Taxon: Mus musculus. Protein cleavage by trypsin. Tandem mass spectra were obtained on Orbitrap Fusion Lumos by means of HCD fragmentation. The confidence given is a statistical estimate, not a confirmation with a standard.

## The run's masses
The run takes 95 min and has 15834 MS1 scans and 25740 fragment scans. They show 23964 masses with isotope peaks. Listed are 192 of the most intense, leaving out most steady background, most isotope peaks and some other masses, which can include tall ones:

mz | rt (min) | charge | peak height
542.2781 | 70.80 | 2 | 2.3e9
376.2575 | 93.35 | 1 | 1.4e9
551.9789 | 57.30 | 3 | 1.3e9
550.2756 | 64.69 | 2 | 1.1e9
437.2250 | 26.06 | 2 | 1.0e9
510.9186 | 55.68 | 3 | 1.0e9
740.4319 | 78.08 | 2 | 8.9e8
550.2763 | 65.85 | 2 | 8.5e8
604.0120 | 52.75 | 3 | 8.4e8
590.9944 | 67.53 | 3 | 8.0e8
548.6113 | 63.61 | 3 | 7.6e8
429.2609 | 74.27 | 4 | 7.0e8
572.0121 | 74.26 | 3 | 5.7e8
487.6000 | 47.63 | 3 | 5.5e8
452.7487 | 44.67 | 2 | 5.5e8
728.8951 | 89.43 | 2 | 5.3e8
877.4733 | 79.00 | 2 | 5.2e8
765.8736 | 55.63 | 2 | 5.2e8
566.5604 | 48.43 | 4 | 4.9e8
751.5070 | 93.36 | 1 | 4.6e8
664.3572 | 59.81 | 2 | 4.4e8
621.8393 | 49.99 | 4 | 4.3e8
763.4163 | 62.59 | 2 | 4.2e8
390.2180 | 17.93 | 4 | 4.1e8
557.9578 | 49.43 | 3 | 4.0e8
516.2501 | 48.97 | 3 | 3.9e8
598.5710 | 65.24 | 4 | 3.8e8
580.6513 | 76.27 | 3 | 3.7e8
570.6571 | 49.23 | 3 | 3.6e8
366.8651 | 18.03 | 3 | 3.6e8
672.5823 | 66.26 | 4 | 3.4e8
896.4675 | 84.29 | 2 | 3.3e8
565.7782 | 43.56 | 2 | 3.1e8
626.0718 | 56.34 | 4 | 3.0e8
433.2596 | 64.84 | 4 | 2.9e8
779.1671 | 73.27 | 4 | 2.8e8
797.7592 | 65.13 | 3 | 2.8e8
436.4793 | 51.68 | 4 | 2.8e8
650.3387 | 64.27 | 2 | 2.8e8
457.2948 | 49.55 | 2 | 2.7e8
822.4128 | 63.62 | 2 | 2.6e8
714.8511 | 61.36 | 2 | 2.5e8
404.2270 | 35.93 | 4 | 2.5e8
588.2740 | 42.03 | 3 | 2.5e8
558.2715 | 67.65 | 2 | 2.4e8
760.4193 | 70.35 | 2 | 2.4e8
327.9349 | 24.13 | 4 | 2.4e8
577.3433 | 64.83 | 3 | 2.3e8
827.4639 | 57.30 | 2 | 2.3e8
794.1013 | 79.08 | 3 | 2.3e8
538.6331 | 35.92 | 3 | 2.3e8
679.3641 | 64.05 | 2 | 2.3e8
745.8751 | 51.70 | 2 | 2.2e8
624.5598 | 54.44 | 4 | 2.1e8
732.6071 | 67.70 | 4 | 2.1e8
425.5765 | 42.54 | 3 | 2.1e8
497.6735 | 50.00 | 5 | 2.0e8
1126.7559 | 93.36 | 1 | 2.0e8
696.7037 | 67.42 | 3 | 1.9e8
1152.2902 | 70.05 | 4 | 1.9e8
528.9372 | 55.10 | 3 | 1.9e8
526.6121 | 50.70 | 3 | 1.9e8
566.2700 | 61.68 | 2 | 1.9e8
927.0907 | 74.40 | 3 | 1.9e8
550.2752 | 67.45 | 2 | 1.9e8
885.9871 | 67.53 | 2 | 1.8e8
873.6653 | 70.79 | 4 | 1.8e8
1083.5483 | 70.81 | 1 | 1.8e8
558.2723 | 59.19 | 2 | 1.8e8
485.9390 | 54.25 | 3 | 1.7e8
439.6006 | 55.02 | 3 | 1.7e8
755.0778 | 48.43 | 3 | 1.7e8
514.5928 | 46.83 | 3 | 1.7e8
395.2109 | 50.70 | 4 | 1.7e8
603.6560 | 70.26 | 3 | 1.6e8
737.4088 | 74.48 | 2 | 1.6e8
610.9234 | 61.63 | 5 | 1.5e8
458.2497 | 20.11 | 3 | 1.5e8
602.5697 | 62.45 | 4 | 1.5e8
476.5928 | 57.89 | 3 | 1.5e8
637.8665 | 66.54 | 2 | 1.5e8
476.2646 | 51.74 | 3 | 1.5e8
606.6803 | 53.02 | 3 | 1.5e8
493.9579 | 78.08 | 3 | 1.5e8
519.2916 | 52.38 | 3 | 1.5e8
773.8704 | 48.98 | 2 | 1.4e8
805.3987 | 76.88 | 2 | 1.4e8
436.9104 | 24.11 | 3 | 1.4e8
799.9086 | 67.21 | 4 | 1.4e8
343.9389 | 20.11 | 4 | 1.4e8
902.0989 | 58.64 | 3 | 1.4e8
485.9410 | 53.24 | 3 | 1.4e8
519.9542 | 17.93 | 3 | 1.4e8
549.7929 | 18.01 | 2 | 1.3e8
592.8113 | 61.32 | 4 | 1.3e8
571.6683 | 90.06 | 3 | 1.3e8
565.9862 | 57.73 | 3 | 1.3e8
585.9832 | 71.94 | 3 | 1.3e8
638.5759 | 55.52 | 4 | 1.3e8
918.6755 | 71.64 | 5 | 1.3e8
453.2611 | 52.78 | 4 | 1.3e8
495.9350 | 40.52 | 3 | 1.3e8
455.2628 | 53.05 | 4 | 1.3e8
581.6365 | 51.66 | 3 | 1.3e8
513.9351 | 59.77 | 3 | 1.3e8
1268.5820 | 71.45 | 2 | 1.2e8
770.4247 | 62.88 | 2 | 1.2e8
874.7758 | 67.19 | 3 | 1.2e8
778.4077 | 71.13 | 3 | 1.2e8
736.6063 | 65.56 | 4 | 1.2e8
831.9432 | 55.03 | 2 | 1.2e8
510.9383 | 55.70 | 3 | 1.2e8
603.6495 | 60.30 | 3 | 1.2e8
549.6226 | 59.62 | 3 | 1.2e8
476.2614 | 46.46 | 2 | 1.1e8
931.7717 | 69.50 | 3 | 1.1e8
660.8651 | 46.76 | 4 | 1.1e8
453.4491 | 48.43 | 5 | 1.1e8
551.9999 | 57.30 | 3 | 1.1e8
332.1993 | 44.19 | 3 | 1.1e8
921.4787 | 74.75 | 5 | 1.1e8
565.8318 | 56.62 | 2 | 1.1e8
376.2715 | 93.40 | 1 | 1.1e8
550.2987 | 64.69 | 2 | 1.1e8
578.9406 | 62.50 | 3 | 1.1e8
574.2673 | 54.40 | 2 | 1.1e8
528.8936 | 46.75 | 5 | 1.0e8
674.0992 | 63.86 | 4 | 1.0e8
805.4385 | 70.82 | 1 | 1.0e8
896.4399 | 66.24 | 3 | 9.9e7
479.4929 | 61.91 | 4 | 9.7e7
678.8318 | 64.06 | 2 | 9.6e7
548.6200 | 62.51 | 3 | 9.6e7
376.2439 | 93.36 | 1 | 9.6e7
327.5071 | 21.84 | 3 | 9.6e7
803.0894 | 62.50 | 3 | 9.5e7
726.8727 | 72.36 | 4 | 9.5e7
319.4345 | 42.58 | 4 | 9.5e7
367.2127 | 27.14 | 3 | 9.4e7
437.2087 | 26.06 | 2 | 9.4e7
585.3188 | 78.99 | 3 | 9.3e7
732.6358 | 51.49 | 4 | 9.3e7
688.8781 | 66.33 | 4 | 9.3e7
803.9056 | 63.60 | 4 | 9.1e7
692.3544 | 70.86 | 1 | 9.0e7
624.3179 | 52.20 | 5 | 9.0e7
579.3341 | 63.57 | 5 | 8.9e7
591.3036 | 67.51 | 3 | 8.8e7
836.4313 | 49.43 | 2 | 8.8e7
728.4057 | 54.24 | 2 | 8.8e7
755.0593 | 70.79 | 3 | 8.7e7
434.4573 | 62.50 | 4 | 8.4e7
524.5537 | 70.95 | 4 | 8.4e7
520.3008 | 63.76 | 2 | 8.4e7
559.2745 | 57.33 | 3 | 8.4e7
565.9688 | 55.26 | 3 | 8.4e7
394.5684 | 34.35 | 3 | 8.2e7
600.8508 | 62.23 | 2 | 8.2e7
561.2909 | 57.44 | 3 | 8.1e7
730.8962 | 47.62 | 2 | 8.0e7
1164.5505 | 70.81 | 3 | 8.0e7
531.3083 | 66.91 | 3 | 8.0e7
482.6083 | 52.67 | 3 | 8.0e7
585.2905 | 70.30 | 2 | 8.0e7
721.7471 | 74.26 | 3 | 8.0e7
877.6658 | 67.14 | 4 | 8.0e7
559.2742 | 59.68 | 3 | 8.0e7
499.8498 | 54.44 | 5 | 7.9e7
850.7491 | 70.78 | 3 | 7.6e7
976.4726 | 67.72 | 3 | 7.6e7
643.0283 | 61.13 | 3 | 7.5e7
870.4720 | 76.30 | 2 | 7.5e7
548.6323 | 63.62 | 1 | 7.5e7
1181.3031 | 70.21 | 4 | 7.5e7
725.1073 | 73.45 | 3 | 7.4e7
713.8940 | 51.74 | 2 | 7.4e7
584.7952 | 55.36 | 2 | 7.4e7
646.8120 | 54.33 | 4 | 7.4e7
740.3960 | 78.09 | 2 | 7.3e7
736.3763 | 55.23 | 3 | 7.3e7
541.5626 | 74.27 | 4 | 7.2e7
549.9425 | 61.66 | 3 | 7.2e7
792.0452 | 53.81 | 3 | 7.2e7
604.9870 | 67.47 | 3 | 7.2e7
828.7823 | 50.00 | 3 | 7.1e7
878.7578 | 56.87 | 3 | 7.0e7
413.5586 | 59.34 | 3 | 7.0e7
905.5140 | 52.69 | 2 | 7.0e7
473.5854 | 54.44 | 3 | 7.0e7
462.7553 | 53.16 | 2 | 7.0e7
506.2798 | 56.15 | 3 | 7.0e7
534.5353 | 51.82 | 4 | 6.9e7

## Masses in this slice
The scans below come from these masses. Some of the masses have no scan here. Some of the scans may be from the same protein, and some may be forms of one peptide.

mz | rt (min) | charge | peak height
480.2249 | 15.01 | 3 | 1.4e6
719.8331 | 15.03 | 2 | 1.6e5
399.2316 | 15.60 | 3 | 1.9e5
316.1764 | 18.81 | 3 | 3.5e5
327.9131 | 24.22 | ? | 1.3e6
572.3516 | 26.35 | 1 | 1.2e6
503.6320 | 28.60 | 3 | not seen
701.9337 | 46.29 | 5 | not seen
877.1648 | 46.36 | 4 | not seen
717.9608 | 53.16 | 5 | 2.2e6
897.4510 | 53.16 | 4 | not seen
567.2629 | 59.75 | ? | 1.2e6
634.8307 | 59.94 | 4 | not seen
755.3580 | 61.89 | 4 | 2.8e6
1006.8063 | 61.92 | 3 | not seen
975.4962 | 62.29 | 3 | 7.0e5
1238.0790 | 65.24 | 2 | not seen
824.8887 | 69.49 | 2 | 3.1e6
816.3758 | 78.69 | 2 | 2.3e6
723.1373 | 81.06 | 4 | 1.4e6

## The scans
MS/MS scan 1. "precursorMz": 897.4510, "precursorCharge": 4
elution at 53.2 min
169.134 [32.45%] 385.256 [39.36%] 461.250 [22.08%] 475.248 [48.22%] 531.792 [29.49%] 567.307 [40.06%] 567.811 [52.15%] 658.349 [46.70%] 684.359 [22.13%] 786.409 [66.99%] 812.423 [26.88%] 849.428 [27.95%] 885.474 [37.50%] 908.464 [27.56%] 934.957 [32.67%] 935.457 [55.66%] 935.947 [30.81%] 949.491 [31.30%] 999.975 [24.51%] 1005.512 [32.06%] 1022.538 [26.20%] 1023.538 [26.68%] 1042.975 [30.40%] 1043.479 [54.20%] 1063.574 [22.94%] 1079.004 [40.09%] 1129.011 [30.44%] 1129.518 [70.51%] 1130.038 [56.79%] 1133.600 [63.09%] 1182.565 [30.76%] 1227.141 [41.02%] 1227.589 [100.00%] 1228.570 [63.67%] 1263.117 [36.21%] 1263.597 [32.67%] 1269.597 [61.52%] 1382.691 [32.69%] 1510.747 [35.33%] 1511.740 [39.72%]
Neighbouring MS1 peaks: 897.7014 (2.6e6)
Explained peaks:
ion	m/z
y3 +PIR	385.256
y6 +GSE	658.349
y7 +Q	786.409
y8 +V	885.474
y9 +H	1022.538
y10 +C(cam)	1182.565
y11 +S	1269.597
y12 +L	1382.691
y13 +Q(deam)	1511.740
y15++ +SV	849.428
y17++ +GD	935.457
y18++ +E	999.975
y19++ +S	1043.479
y20++ +A	1079.004
y21++ +T	1129.518
y23++ +PV	1227.589
y24++ +A	1263.117
b6	684.359
b7 +Q	812.423
b8 +H	949.491
b8++	475.248
b9++ +L	531.792
b10 +A	1133.600
b10++	567.307
y9-NH3	1005.512
b10++ iso1	567.811
y9 iso1	1023.538
Peptide call: KPPVFDQHLAPVTASEGDSVQ(deam)LSC(cam)HVQGSEPIR, 65% or KPPVFDQHLAPVTASEGDSVQLSC(cam)HVQGSEPIR at M+1, 20%
The 1 Da shift has two readings: isotope or deamidation.

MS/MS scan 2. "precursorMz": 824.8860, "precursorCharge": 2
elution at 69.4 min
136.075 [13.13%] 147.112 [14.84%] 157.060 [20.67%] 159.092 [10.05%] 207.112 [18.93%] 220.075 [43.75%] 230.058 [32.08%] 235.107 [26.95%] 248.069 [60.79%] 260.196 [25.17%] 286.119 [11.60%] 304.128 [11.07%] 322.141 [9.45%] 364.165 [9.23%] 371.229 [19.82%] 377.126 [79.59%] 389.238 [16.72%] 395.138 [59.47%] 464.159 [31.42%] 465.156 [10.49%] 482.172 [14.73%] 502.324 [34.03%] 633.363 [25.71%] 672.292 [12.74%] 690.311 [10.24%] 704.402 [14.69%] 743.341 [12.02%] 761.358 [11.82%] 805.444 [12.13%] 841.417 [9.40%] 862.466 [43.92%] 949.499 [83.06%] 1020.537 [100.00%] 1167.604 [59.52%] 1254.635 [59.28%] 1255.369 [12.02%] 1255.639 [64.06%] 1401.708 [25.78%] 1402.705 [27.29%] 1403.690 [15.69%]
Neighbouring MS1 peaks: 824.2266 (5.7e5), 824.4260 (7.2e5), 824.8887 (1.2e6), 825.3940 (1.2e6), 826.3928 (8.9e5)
Explained peaks:
ion	m/z
y1 +K	147.112
y2 +L	260.196
y3 +E	389.238
y4 +L	502.324
y5 +M	633.363
y6 +A	704.402
y7 +T	805.444
y8 +G	862.466
y9 +S	949.499
y10 +A	1020.537
y11 +F	1167.604
y12 +S	1254.635
y13 +F	1401.708
b2 +C(cam)S	248.069
b3 +F	395.138
b4 +S	482.172
y3-H2O	371.229
b2-H2O	230.058
b3-H2O	377.126
b4-H2O	464.159
a2	220.075
internal SF-CO	207.112
internal SF	235.107
internal SFS-H2O	304.128
internal SFS	322.141
y12 iso1	1255.639
y13 iso1	1402.705
Peptide call: C(cam)SFSFASGTAMLELK, 99%

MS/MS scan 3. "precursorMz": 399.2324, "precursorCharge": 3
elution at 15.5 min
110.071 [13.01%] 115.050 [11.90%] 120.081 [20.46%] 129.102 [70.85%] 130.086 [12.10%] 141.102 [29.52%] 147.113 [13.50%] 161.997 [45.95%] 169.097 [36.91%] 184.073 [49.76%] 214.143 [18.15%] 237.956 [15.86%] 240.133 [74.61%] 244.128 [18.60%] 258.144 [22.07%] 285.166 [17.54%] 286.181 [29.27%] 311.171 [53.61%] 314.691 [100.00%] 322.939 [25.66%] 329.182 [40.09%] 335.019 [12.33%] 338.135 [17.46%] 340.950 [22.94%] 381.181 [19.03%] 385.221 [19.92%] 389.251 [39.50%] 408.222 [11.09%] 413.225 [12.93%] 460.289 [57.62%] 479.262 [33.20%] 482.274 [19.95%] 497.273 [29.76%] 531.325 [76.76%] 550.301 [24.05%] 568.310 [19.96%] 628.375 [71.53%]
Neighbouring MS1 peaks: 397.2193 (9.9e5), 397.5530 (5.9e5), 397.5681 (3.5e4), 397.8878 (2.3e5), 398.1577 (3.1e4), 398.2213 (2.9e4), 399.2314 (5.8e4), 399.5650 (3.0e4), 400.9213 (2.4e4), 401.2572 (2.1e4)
Explained peaks:
ion	m/z
y1 +K	147.113
y2 +K(gg)	389.251
y3 +A	460.289
y4 +A	531.325
y5 +P	628.375
y5++	314.691
b2 +EK	258.144
b5 +PAA	497.273
b6 +A	568.310
y1-H2O	129.102
y1-NH3	130.086
b2-H2O	240.133
b3-H2O++	169.097
b4-H2O	408.222
b5-H2O	479.262
b6-H2O	550.301
internal PAAA	311.171
internal AAK(gg)	385.221
internal PAAK(gg)	482.274
Peptide call: EKPAAAPAAK(gg)K, 95%

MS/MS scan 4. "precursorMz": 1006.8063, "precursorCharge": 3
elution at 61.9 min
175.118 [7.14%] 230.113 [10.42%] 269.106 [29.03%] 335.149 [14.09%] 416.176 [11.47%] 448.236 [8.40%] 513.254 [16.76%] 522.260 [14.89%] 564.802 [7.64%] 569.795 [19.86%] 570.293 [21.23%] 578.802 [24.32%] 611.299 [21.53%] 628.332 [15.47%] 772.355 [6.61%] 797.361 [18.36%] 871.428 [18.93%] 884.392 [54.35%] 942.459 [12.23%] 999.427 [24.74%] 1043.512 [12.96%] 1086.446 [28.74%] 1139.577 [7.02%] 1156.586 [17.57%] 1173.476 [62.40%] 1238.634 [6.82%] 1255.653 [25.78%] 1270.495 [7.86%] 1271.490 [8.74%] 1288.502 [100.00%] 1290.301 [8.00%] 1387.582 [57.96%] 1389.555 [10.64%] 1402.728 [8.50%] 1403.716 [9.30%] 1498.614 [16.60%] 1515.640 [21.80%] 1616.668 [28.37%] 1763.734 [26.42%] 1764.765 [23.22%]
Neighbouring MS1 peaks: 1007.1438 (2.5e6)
Explained peaks:
ion	m/z
y1 +R	175.118
y2 +C(cam)	335.149
y3 +I	448.236
y4 +Y	611.299
y6 +GE	797.361
y7 +S	884.392
y8 +D	999.427
y9 +S	1086.446
y10 +S	1173.476
y11 +D	1288.502
y12 +V	1387.582
y13 +Q	1515.640
y14 +T	1616.668
y15 +F	1763.734
b2 +MH	269.106
b3 +F	416.176
b6 +KNN	772.355
b7 +V	871.428
b8 +A	942.459
b9 +T	1043.512
b9++	522.260
b10 +L	1156.586
b10++	578.802
b11 +V	1255.653
b11++	628.332
b12 +F	1402.728
y11-H2O	1270.495
y11-NH3	1271.490
y13-NH3	1498.614
b9-H2O++	513.254
b10-NH3	1139.577
b10-H2O++	569.795
b10-NH3++	570.293
b11-NH3	1238.634
internal TQ	230.113
Peptide call: MHFKNNVATLVFTQVDSSDSGEYIC(cam)R, 99%

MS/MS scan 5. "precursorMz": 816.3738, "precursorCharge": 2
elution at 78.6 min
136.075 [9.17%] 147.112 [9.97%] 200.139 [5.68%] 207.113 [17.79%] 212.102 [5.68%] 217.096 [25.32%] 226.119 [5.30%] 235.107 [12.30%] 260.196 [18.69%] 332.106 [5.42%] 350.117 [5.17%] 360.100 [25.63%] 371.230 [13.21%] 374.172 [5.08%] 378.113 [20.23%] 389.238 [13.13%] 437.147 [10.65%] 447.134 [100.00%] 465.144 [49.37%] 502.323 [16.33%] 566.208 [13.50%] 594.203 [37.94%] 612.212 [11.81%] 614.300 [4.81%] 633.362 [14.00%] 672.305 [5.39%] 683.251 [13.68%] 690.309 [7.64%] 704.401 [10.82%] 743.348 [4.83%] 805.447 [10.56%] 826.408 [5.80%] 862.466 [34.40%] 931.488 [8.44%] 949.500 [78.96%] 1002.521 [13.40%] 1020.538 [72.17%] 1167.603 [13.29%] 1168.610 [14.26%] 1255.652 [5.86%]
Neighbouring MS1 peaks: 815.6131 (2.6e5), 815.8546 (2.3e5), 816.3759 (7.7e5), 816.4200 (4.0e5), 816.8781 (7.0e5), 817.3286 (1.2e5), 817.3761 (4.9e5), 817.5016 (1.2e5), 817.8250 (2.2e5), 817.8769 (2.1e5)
Compared with scan 2, this peptide measures about 17.02 Da lighter. Shared peaks include scan 2's y4, y5, y6, y7, y8, y9, y10 and y11. Shifted by that mass: scan 2's b3 to 378.113, b4 to 465.144.
Explained peaks:
ion	m/z
y1 +K	147.112
y2 +L	260.196
y3 +E	389.238
y4 +L	502.323
y5 +M	633.362
y6 +A	704.401
y7 +T	805.447
y8 +G	862.466
y9 +S	949.500
y10 +A	1020.538
y11 +F	1167.603
b3 +C(pyrocam)SF	378.113
b4 +S	465.144
b5 +F	612.212
b6 +A	683.251
y3-H2O	371.230
y9-H2O	931.488
y10-H2O	1002.521
b3-H2O	360.100
b4-H2O	447.134
b5-H2O	594.203
a3	350.117
a4	437.147
internal SF-CO	207.113
internal SF-H2O	217.096
internal SF	235.107
internal MLE	374.172
y11 iso1	1168.610
Peptide call: C(pyrocam)SFSFASGTAMLELK, 70%

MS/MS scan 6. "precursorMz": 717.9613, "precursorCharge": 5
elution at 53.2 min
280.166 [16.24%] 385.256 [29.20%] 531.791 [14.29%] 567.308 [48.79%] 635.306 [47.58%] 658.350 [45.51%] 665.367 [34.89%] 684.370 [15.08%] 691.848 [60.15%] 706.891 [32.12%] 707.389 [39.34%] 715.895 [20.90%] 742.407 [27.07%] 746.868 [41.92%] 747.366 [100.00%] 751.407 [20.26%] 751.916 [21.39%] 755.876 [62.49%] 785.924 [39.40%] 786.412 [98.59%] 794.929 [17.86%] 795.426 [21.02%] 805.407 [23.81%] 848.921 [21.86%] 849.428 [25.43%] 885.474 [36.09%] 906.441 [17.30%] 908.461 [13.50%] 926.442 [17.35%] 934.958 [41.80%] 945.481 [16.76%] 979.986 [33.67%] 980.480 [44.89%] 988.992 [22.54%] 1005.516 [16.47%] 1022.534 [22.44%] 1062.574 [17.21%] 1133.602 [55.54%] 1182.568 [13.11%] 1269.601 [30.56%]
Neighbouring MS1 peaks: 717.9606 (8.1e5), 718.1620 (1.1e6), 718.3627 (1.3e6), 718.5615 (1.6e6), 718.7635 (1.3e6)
Explained peaks:
ion	m/z
y3 +PIR	385.256
y6 +GSE	658.350
y7 +Q	786.412
y8 +V	885.474
y9 +H	1022.534
y10 +C(cam)	1182.568
y11 +S	1269.601
y11++	635.306
y12++ +L	691.848
y13++ +Q	755.876
y14++ +V	805.407
y15++ +S	848.921
y16++ +D	906.441
y17++ +G	934.958
b6	684.370
b9 +QHL	1062.574
b9++	531.791
b10 +A	1133.602
b10++	567.308
b12++ +PV	665.367
b13++ +T	715.895
b14++ +A	751.407
b15++ +S	794.929
b18++ +EGD	945.481
b19++ +S	988.992
y9-NH3	1005.516
y13-H2O++	746.868
y13-NH3++	747.366
y17-NH3++	926.442
b13-H2O++	706.891
b13-NH3++	707.389
b14-H2O++	742.407
b15-H2O++	785.924
b19-H2O++	979.986
b19-NH3++	980.480
b15++ iso1	795.426
y15++ iso1	849.428
Peptide call: KPPVFDQHLAPVTASEGDSVQLSC(cam)HVQGSEPIR, 99%

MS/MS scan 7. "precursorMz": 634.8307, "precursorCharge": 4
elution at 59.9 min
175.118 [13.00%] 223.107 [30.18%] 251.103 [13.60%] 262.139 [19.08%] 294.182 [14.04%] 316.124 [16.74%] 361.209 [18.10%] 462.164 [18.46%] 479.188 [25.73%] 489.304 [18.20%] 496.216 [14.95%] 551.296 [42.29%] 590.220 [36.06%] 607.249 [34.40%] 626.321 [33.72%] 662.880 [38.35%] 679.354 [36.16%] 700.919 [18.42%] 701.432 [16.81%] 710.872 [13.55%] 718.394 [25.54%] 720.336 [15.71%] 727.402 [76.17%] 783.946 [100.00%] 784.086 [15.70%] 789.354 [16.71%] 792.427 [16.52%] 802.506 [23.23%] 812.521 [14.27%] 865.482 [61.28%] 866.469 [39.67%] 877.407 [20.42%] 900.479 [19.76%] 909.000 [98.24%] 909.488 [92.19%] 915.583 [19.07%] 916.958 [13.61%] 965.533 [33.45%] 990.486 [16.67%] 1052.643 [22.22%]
Explained peaks:
ion	m/z
y2 +DK	262.139
y3 +V	361.209
y4 +K	489.304
y7 +TIV	802.506
y8 +L	915.583
y9 +H	1052.643
y12++ +NSA	662.880
y13++ +E	727.402
y14++ +L	783.946
y15++ +Y	865.482
y16++ +S	909.000
y17++ +I	965.533
b4	316.124
b5 +Y	479.188
b6 +Q	607.249
b7 +I	720.336
y13-H2O++	718.394
y16-NH3++	900.479
b5-NH3	462.164
b6-NH3	590.220
b8-H2O	789.354
internal SY-CO	223.107
internal SY	251.103
Peptide call: SGGNYQISYLENSAHLTIVKVDK, 99%

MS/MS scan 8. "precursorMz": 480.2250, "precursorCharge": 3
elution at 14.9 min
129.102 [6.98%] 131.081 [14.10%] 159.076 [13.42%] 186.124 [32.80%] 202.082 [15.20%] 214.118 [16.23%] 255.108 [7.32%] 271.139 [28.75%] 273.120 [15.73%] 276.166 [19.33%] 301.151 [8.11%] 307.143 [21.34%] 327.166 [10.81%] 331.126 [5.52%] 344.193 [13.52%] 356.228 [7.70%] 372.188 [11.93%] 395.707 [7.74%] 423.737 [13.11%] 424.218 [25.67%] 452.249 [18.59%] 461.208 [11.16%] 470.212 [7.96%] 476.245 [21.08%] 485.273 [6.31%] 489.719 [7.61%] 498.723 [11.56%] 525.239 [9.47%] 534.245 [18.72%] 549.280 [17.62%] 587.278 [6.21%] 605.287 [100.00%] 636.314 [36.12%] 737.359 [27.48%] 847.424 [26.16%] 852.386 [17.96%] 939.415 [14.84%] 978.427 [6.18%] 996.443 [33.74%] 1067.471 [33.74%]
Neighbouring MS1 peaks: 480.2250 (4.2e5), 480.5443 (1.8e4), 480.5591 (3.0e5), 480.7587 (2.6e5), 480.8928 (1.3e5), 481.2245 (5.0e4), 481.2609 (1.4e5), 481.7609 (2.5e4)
Explained peaks:
ion	m/z
y2 +C(cam)K	307.143
y3 +K(gg)	549.280
y4 +S	636.314
y5 +T	737.359
y6 +D	852.386
y7 +S	939.415
y7++	470.212
y8 +G	996.443
y8++	498.723
y9 +A	1067.471
y9++	534.245
b2 +AS	159.076
b3 +N	273.120
b4 +V	372.188
b7 +AGS	587.278
y1-H2O	129.102
y7-H2O++	461.208
y8-H2O	978.427
y8-H2O++	489.719
y9-H2O++	525.239
b3-H2O	255.108
a2	131.081
a4	344.193
internal NV-CO	186.124
internal SN	202.082
internal NV	214.118
internal SNV	301.151
internal AGSD	331.126
Peptide call: ASNVAGSDTSK(gg)C(cam)K, 99%

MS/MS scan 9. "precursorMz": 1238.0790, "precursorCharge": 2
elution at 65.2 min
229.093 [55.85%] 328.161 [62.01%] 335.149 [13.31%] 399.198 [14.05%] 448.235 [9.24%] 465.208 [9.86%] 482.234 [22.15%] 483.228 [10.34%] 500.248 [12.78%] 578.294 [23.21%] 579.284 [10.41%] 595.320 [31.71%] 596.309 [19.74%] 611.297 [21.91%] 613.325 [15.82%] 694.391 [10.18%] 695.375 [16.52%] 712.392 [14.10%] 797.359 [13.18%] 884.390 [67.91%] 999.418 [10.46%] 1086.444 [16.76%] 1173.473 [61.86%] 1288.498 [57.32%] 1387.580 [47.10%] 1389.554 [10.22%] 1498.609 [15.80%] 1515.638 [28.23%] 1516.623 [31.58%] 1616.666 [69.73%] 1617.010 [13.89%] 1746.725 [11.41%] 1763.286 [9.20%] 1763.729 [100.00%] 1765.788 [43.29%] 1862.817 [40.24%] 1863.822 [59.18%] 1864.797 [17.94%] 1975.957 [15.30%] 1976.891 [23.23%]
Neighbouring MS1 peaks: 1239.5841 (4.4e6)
Against scan 4, the neutral mass is about 543.25 Da lighter. Recurring here: that scan's y8, y9, y10, y11, y12, y13, y14 and y15. Shifted by that mass: that scan's b8 to 399.198 (b4 here), b9 to 500.248 (b5 here), b10 to 613.325 (b6 here), b11 to 712.392 (b7 here).
Explained peaks:
ion	m/z
y2 +C(cam)R	335.149
y3 +I	448.235
y4 +Y	611.297
y6 +GE	797.359
y7 +S	884.390
y8 +D	999.418
y9 +S	1086.444
y10 +S	1173.473
y11 +D	1288.498
y12 +V	1387.580
y13 +Q	1515.638
y14 +T	1616.666
y15 +F	1763.729
y16 +V	1862.817
b2 +NN	229.093
b3 +V	328.161
b4 +A	399.198
b5 +T	500.248
b6 +L	613.325
b7 +V	712.392
y13-NH3	1498.609
y15-NH3	1746.725
b5-H2O	482.234
b6-H2O	595.320
b6-NH3	596.309
b7-H2O	694.391
b7-NH3	695.375
y16 iso1	1863.822
Peptide call: NNVATLVFTQVDSSDSGEYIC(cam)R, 99%

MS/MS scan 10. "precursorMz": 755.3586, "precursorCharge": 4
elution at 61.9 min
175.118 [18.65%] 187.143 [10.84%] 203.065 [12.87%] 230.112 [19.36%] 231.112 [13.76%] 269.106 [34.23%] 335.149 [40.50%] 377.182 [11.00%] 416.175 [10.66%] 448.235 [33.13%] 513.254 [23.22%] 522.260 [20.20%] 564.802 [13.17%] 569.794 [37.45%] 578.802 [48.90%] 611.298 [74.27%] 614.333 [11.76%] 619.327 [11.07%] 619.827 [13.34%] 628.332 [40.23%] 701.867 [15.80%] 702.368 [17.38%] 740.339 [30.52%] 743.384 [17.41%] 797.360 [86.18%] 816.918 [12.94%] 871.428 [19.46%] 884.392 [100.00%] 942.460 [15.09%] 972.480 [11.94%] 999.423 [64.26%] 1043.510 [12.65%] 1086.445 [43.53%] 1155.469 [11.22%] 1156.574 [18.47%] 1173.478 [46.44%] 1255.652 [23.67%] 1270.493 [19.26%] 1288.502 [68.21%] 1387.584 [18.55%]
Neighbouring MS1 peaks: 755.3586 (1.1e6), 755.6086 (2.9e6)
Same neutral mass as scan 4, in a different charge state and at about the same time. Recurring here: that scan's y4, y6, y7, y8, y9, y10, y11 and y12.
Explained peaks:
ion	m/z
y1 +R	175.118
y2 +C(cam)	335.149
y3 +I	448.235
y4 +Y	611.298
y5 +E	740.339
y6 +G	797.360
y7 +S	884.392
y8 +D	999.423
y9 +S	1086.445
y10 +S	1173.478
y11 +D	1288.502
y12 +V	1387.584
b2 +MH	269.106
b3 +F	416.175
b7	871.428
b8 +A	942.460
b9 +T	1043.510
b9++	522.260
b10 +L	1156.574
b10++	578.802
b11 +V	1255.652
b11++	628.332
b12++ +F	701.867
y10-H2O	1155.469
y11-H2O	1270.493
b9-H2O++	513.254
b10-H2O++	569.794
b11-H2O++	619.327
b11-NH3++	619.827
b13-H2O++	743.384
internal DS	203.065
internal TQ	230.112
internal FTQ	377.182
b12++ iso1	702.368
Peptide call: MHFKNNVATLVFTQVDSSDSGEYIC(cam)R, 99%

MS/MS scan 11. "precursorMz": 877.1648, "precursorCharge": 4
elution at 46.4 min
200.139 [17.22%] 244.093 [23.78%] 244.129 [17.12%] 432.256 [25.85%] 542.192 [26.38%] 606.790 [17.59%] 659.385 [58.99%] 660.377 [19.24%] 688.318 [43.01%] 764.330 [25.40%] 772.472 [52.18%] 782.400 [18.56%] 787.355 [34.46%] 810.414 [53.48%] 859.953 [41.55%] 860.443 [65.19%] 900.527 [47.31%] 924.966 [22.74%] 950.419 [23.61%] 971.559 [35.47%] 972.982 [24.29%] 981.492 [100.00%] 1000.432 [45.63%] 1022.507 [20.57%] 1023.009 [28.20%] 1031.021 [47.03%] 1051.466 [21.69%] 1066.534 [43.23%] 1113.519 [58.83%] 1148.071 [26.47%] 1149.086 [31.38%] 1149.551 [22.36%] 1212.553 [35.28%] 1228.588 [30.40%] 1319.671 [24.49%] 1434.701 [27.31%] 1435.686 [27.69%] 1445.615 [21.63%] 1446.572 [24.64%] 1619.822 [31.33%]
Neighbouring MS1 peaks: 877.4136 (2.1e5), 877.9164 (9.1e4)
Explained peaks:
ion	m/z
y3 +KER	432.256
y5 +NI	659.385
y6 +L	772.472
y7 +Q	900.527
y8 +A	971.559
y11 +SC(cam)T	1319.671
y12 +D	1434.701
y14 +GK	1619.822
y14++	810.414
y15++ +V	859.953
y17++ +NE	981.492
y18++ +V	1031.021
y19++ +A	1066.534
y20++ +Y	1148.071
b8	787.355
b9 +Y	950.419
b10 +T	1051.466
b13 +C(cam)YA	1445.615
y17-NH3++	972.982
y18-NH3++	1022.507
b14-NH3++	764.330
internal NE	244.093
internal DK	244.129
y18-NH3++ iso1	1023.009
Peptide call: VDKGDSGQYTC(cam)YAVNEVGKDSC(cam)TAQLNIKER, 99%

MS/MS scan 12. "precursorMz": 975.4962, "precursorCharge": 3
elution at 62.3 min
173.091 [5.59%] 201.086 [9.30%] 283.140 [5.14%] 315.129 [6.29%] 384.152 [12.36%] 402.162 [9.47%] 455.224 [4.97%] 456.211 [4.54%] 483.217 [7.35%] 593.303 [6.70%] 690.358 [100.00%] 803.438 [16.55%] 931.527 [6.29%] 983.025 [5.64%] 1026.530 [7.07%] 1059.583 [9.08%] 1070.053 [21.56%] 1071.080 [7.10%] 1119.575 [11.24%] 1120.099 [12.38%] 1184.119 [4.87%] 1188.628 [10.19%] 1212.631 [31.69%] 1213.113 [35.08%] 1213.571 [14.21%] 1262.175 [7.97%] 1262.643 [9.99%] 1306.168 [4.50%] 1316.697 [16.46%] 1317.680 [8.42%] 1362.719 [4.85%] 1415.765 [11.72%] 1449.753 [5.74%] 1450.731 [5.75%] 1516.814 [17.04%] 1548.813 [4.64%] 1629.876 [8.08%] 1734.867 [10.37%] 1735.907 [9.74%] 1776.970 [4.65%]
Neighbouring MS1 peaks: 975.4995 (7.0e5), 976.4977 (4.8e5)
Explained peaks:
ion	m/z
y5	593.303
y6 +P	690.358
y7 +L	803.438
y8 +K	931.527
y9 +Q	1059.583
y10 +E	1188.628
y11 +Q	1316.697
y12 +V	1415.765
y13 +T	1516.814
y14 +L	1629.876
y15 +F	1776.970
y17++ +ST	983.025
y18++ +S	1026.530
y19++ +S	1070.053
y20++ +V	1119.575
y21++ +E	1184.119
y22++ +G	1212.631
y23++ +V	1262.175
y25++ +NS	1362.719
b2 +AE	201.086
b3 +N	315.129
b4 +S	402.162
b4-H2O	384.152
b5-H2O	483.217
a2	173.091
Peptide call: AENSVGEVSSSTFLTVQEQKLPPSFSR, 99%

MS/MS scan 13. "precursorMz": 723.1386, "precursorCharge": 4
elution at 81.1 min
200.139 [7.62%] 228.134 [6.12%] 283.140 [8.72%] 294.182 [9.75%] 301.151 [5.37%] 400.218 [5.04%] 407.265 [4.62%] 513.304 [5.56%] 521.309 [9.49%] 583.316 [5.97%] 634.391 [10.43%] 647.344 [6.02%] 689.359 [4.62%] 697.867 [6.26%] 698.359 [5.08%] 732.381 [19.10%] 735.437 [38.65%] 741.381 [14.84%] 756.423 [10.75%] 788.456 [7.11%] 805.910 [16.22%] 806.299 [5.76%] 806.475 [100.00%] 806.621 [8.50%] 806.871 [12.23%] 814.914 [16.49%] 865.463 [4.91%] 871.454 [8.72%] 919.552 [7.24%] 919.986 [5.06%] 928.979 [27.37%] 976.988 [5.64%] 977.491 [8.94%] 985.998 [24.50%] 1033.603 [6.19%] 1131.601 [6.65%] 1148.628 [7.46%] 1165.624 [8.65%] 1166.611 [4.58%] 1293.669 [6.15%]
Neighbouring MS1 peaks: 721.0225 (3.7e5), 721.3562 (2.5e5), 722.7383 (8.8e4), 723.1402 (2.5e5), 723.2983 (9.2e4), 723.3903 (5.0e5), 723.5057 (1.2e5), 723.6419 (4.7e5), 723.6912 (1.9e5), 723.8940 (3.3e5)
Explained peaks:
ion	m/z
y2 +FK	294.182
y3 +I	407.265
y4 +N	521.309
y5 +L	634.391
y6 +T	735.437
y7 +A	806.475
y8 +I	919.552
y9 +N	1033.603
y10 +D	1148.628
b3 +DGK	301.151
b11	1165.624
b11++	583.316
b12 +Q	1293.669
b12++	647.344
b13++ +T	697.867
b14++ +S	741.381
b15++ +F	814.914
b16++ +L	871.454
b17++ +D	928.979
b18++ +N	985.998
y7-H2O	788.456
y10-NH3	1131.601
b3-H2O	283.140
b13-NH3++	689.359
b14-H2O++	732.381
b15-H2O++	805.910
b18-H2O++	976.988
b18-NH3++	977.491
internal NI-CO	200.139
internal NI	228.134
internal NIAT	400.218
Peptide call: DGKPLKDSPNIQTSFLDNIATLNIFK, 99%

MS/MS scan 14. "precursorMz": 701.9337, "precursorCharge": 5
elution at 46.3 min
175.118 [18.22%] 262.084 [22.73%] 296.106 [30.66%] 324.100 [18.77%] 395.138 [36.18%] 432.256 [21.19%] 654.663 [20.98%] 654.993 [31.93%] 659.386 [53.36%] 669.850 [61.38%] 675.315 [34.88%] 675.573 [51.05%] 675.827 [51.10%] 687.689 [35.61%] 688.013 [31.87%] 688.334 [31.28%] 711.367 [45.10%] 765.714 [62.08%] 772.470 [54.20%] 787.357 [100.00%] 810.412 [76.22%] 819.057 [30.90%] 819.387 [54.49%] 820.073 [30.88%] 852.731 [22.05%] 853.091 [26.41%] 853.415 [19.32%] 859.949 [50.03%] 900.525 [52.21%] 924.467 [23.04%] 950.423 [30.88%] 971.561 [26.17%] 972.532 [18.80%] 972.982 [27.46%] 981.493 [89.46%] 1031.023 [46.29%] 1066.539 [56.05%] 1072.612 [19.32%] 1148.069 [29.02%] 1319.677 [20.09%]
The same neutral mass as scan 11, in a different charge state and at about the same time. Shared peaks include that scan's y8, y11, y14++, y15++, y17++, y18++, y19++ and y20++.
Explained peaks:
ion	m/z
y1 +R	175.118
y3 +KE	432.256
y5 +NI	659.386
y6 +L	772.470
y7 +Q	900.525
y8 +A	971.561
y9 +T	1072.612
y11 +SC(cam)	1319.677
y14++ +GKD	810.412
y15++ +V	859.949
y16++ +E	924.467
y17++ +N	981.493
y17+++	654.663
y18++ +V	1031.023
y18+++	687.689
y19++ +A	1066.539
y19+++	711.367
y20++ +Y	1148.069
y20+++	765.714
y21+++ +C(cam)	819.057
y22+++ +T	852.731
b8	787.357
b9 +Y	950.423
y17-NH3++	972.982
internal TC(cam)	262.084
internal C(cam)Y-CO	296.106
internal C(cam)Y	324.100
internal C(cam)YA	395.138
y17+++ iso1	654.993
y21+++ iso1	819.387
Peptide call: VDKGDSGQYTC(cam)YAVNEVGKDSC(cam)TAQLNIKER, 99%

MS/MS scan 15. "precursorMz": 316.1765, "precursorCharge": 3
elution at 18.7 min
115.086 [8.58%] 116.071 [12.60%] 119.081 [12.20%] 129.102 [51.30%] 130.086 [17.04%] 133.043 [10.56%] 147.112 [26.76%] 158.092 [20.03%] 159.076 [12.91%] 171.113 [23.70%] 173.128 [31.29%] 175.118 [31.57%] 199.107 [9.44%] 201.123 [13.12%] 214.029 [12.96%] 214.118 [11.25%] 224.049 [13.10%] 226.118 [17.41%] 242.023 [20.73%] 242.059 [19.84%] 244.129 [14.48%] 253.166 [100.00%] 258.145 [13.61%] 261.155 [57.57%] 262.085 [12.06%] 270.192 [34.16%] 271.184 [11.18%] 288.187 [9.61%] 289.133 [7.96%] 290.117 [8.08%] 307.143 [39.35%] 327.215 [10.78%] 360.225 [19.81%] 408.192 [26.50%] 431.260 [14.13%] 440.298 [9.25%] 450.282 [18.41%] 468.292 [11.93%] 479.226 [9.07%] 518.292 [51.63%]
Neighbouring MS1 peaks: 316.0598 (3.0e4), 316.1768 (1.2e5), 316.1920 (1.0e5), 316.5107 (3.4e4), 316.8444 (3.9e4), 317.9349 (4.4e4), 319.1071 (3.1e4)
Explained peaks:
ion	m/z
y1 +K	147.112
y2 +C(cam)	307.143
y3 +T	408.192
y4 +A	479.226
b2 +LR	270.192
b4 +PT	468.292
y1-H2O	129.102
y1-NH3	130.086
y2-H2O	289.133
y2-NH3	290.117
b2-NH3	253.166
b3-H2O++	175.118
b4-H2O	450.282
a4	440.298
immonium C(cam)	133.043
Peptide call: LRPTATC(cam)K, 99%

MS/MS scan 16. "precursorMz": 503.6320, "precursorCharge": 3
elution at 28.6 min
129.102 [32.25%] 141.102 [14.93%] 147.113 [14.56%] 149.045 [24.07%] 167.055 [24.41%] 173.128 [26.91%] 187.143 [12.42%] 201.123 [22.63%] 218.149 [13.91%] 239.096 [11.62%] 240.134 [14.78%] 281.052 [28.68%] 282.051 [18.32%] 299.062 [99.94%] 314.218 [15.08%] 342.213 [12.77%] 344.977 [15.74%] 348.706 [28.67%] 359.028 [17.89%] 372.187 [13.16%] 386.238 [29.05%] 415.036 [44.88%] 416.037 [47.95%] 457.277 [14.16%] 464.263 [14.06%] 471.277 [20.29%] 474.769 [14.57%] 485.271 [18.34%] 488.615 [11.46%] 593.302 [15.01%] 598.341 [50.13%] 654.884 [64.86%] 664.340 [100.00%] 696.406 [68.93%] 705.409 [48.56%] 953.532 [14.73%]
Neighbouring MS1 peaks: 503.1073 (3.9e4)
Explained peaks:
ion	m/z
y1 +K	147.113
y2 +A	218.149
y4 +PA	386.238
y5 +A	457.277
y8 +PAA	696.406
y8++	348.706
y10 +EK	953.532
y11++ +K(gg)	598.341
y12++ +I	654.884
y13++ +T	705.409
b2 +VT	201.123
y1-H2O	129.102
a2	173.128
internal PAA	240.134
internal IK(gg)E	485.271
Peptide call: VTIK(gg)EKPAAAPAAK, 95% or VTIKEK(gg)PAAAPAAK, 5%
Same sequence; the site is what is uncertain.

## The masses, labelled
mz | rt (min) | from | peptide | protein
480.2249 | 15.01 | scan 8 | ASNVAGSDTSK(gg)C(cam)K | Ttn
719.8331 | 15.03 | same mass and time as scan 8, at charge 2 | ASNVAGSDTSK(gg)C(cam)K | Ttn
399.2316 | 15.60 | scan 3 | EKPAAAPAAK(gg)K | Ttn
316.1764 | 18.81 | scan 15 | LRPTATC(cam)K | Ttn
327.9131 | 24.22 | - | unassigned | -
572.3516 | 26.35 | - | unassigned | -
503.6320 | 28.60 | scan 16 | VTIK(gg)EKPAAAPAAK (site uncertain) | Ttn
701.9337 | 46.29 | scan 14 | VDKGDSGQYTC(cam)YAVNEVGKDSC(cam)TAQLNIKER | Ttn
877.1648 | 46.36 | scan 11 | VDKGDSGQYTC(cam)YAVNEVGKDSC(cam)TAQLNIKER | Ttn
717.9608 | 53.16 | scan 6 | KPPVFDQHLAPVTASEGDSVQLSC(cam)HVQGSEPIR | Ttn
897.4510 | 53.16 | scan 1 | KPPVFDQHLAPVTASEGDSVQ(deam)LSC(cam)HVQGSEPIR (uncertain) | Ttn, if the peptide is right
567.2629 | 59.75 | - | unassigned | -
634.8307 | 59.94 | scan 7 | SGGNYQISYLENSAHLTIVKVDK | Ttn
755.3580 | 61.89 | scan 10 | MHFKNNVATLVFTQVDSSDSGEYIC(cam)R | Ttn
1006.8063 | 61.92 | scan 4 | MHFKNNVATLVFTQVDSSDSGEYIC(cam)R | Ttn
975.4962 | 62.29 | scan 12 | AENSVGEVSSSTFLTVQEQKLPPSFSR | Ttn
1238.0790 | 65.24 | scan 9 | NNVATLVFTQVDSSDSGEYIC(cam)R | Ttn
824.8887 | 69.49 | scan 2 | C(cam)SFSFASGTAMLELK | Ttn
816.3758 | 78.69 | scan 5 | C(pyrocam)SFSFASGTAMLELK (uncertain) | Ttn, if the peptide is right
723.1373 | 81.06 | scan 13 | DGKPLKDSPNIQTSFLDNIATLNIFK | Ttn

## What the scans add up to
- Scans 2, 3, 4, 6, 7, 8, 9, 10, 11, 12, 13, 14, 15 and 16: 12 peptides of Titin (Ttn, A2ASS6). These scans cover residues 8889-8949, 8981-9006, 9083-9133, 9232-9264, 9280-9294 and 9308-9335 of its 35213 residues. Scans 1 and 5 may belong here too.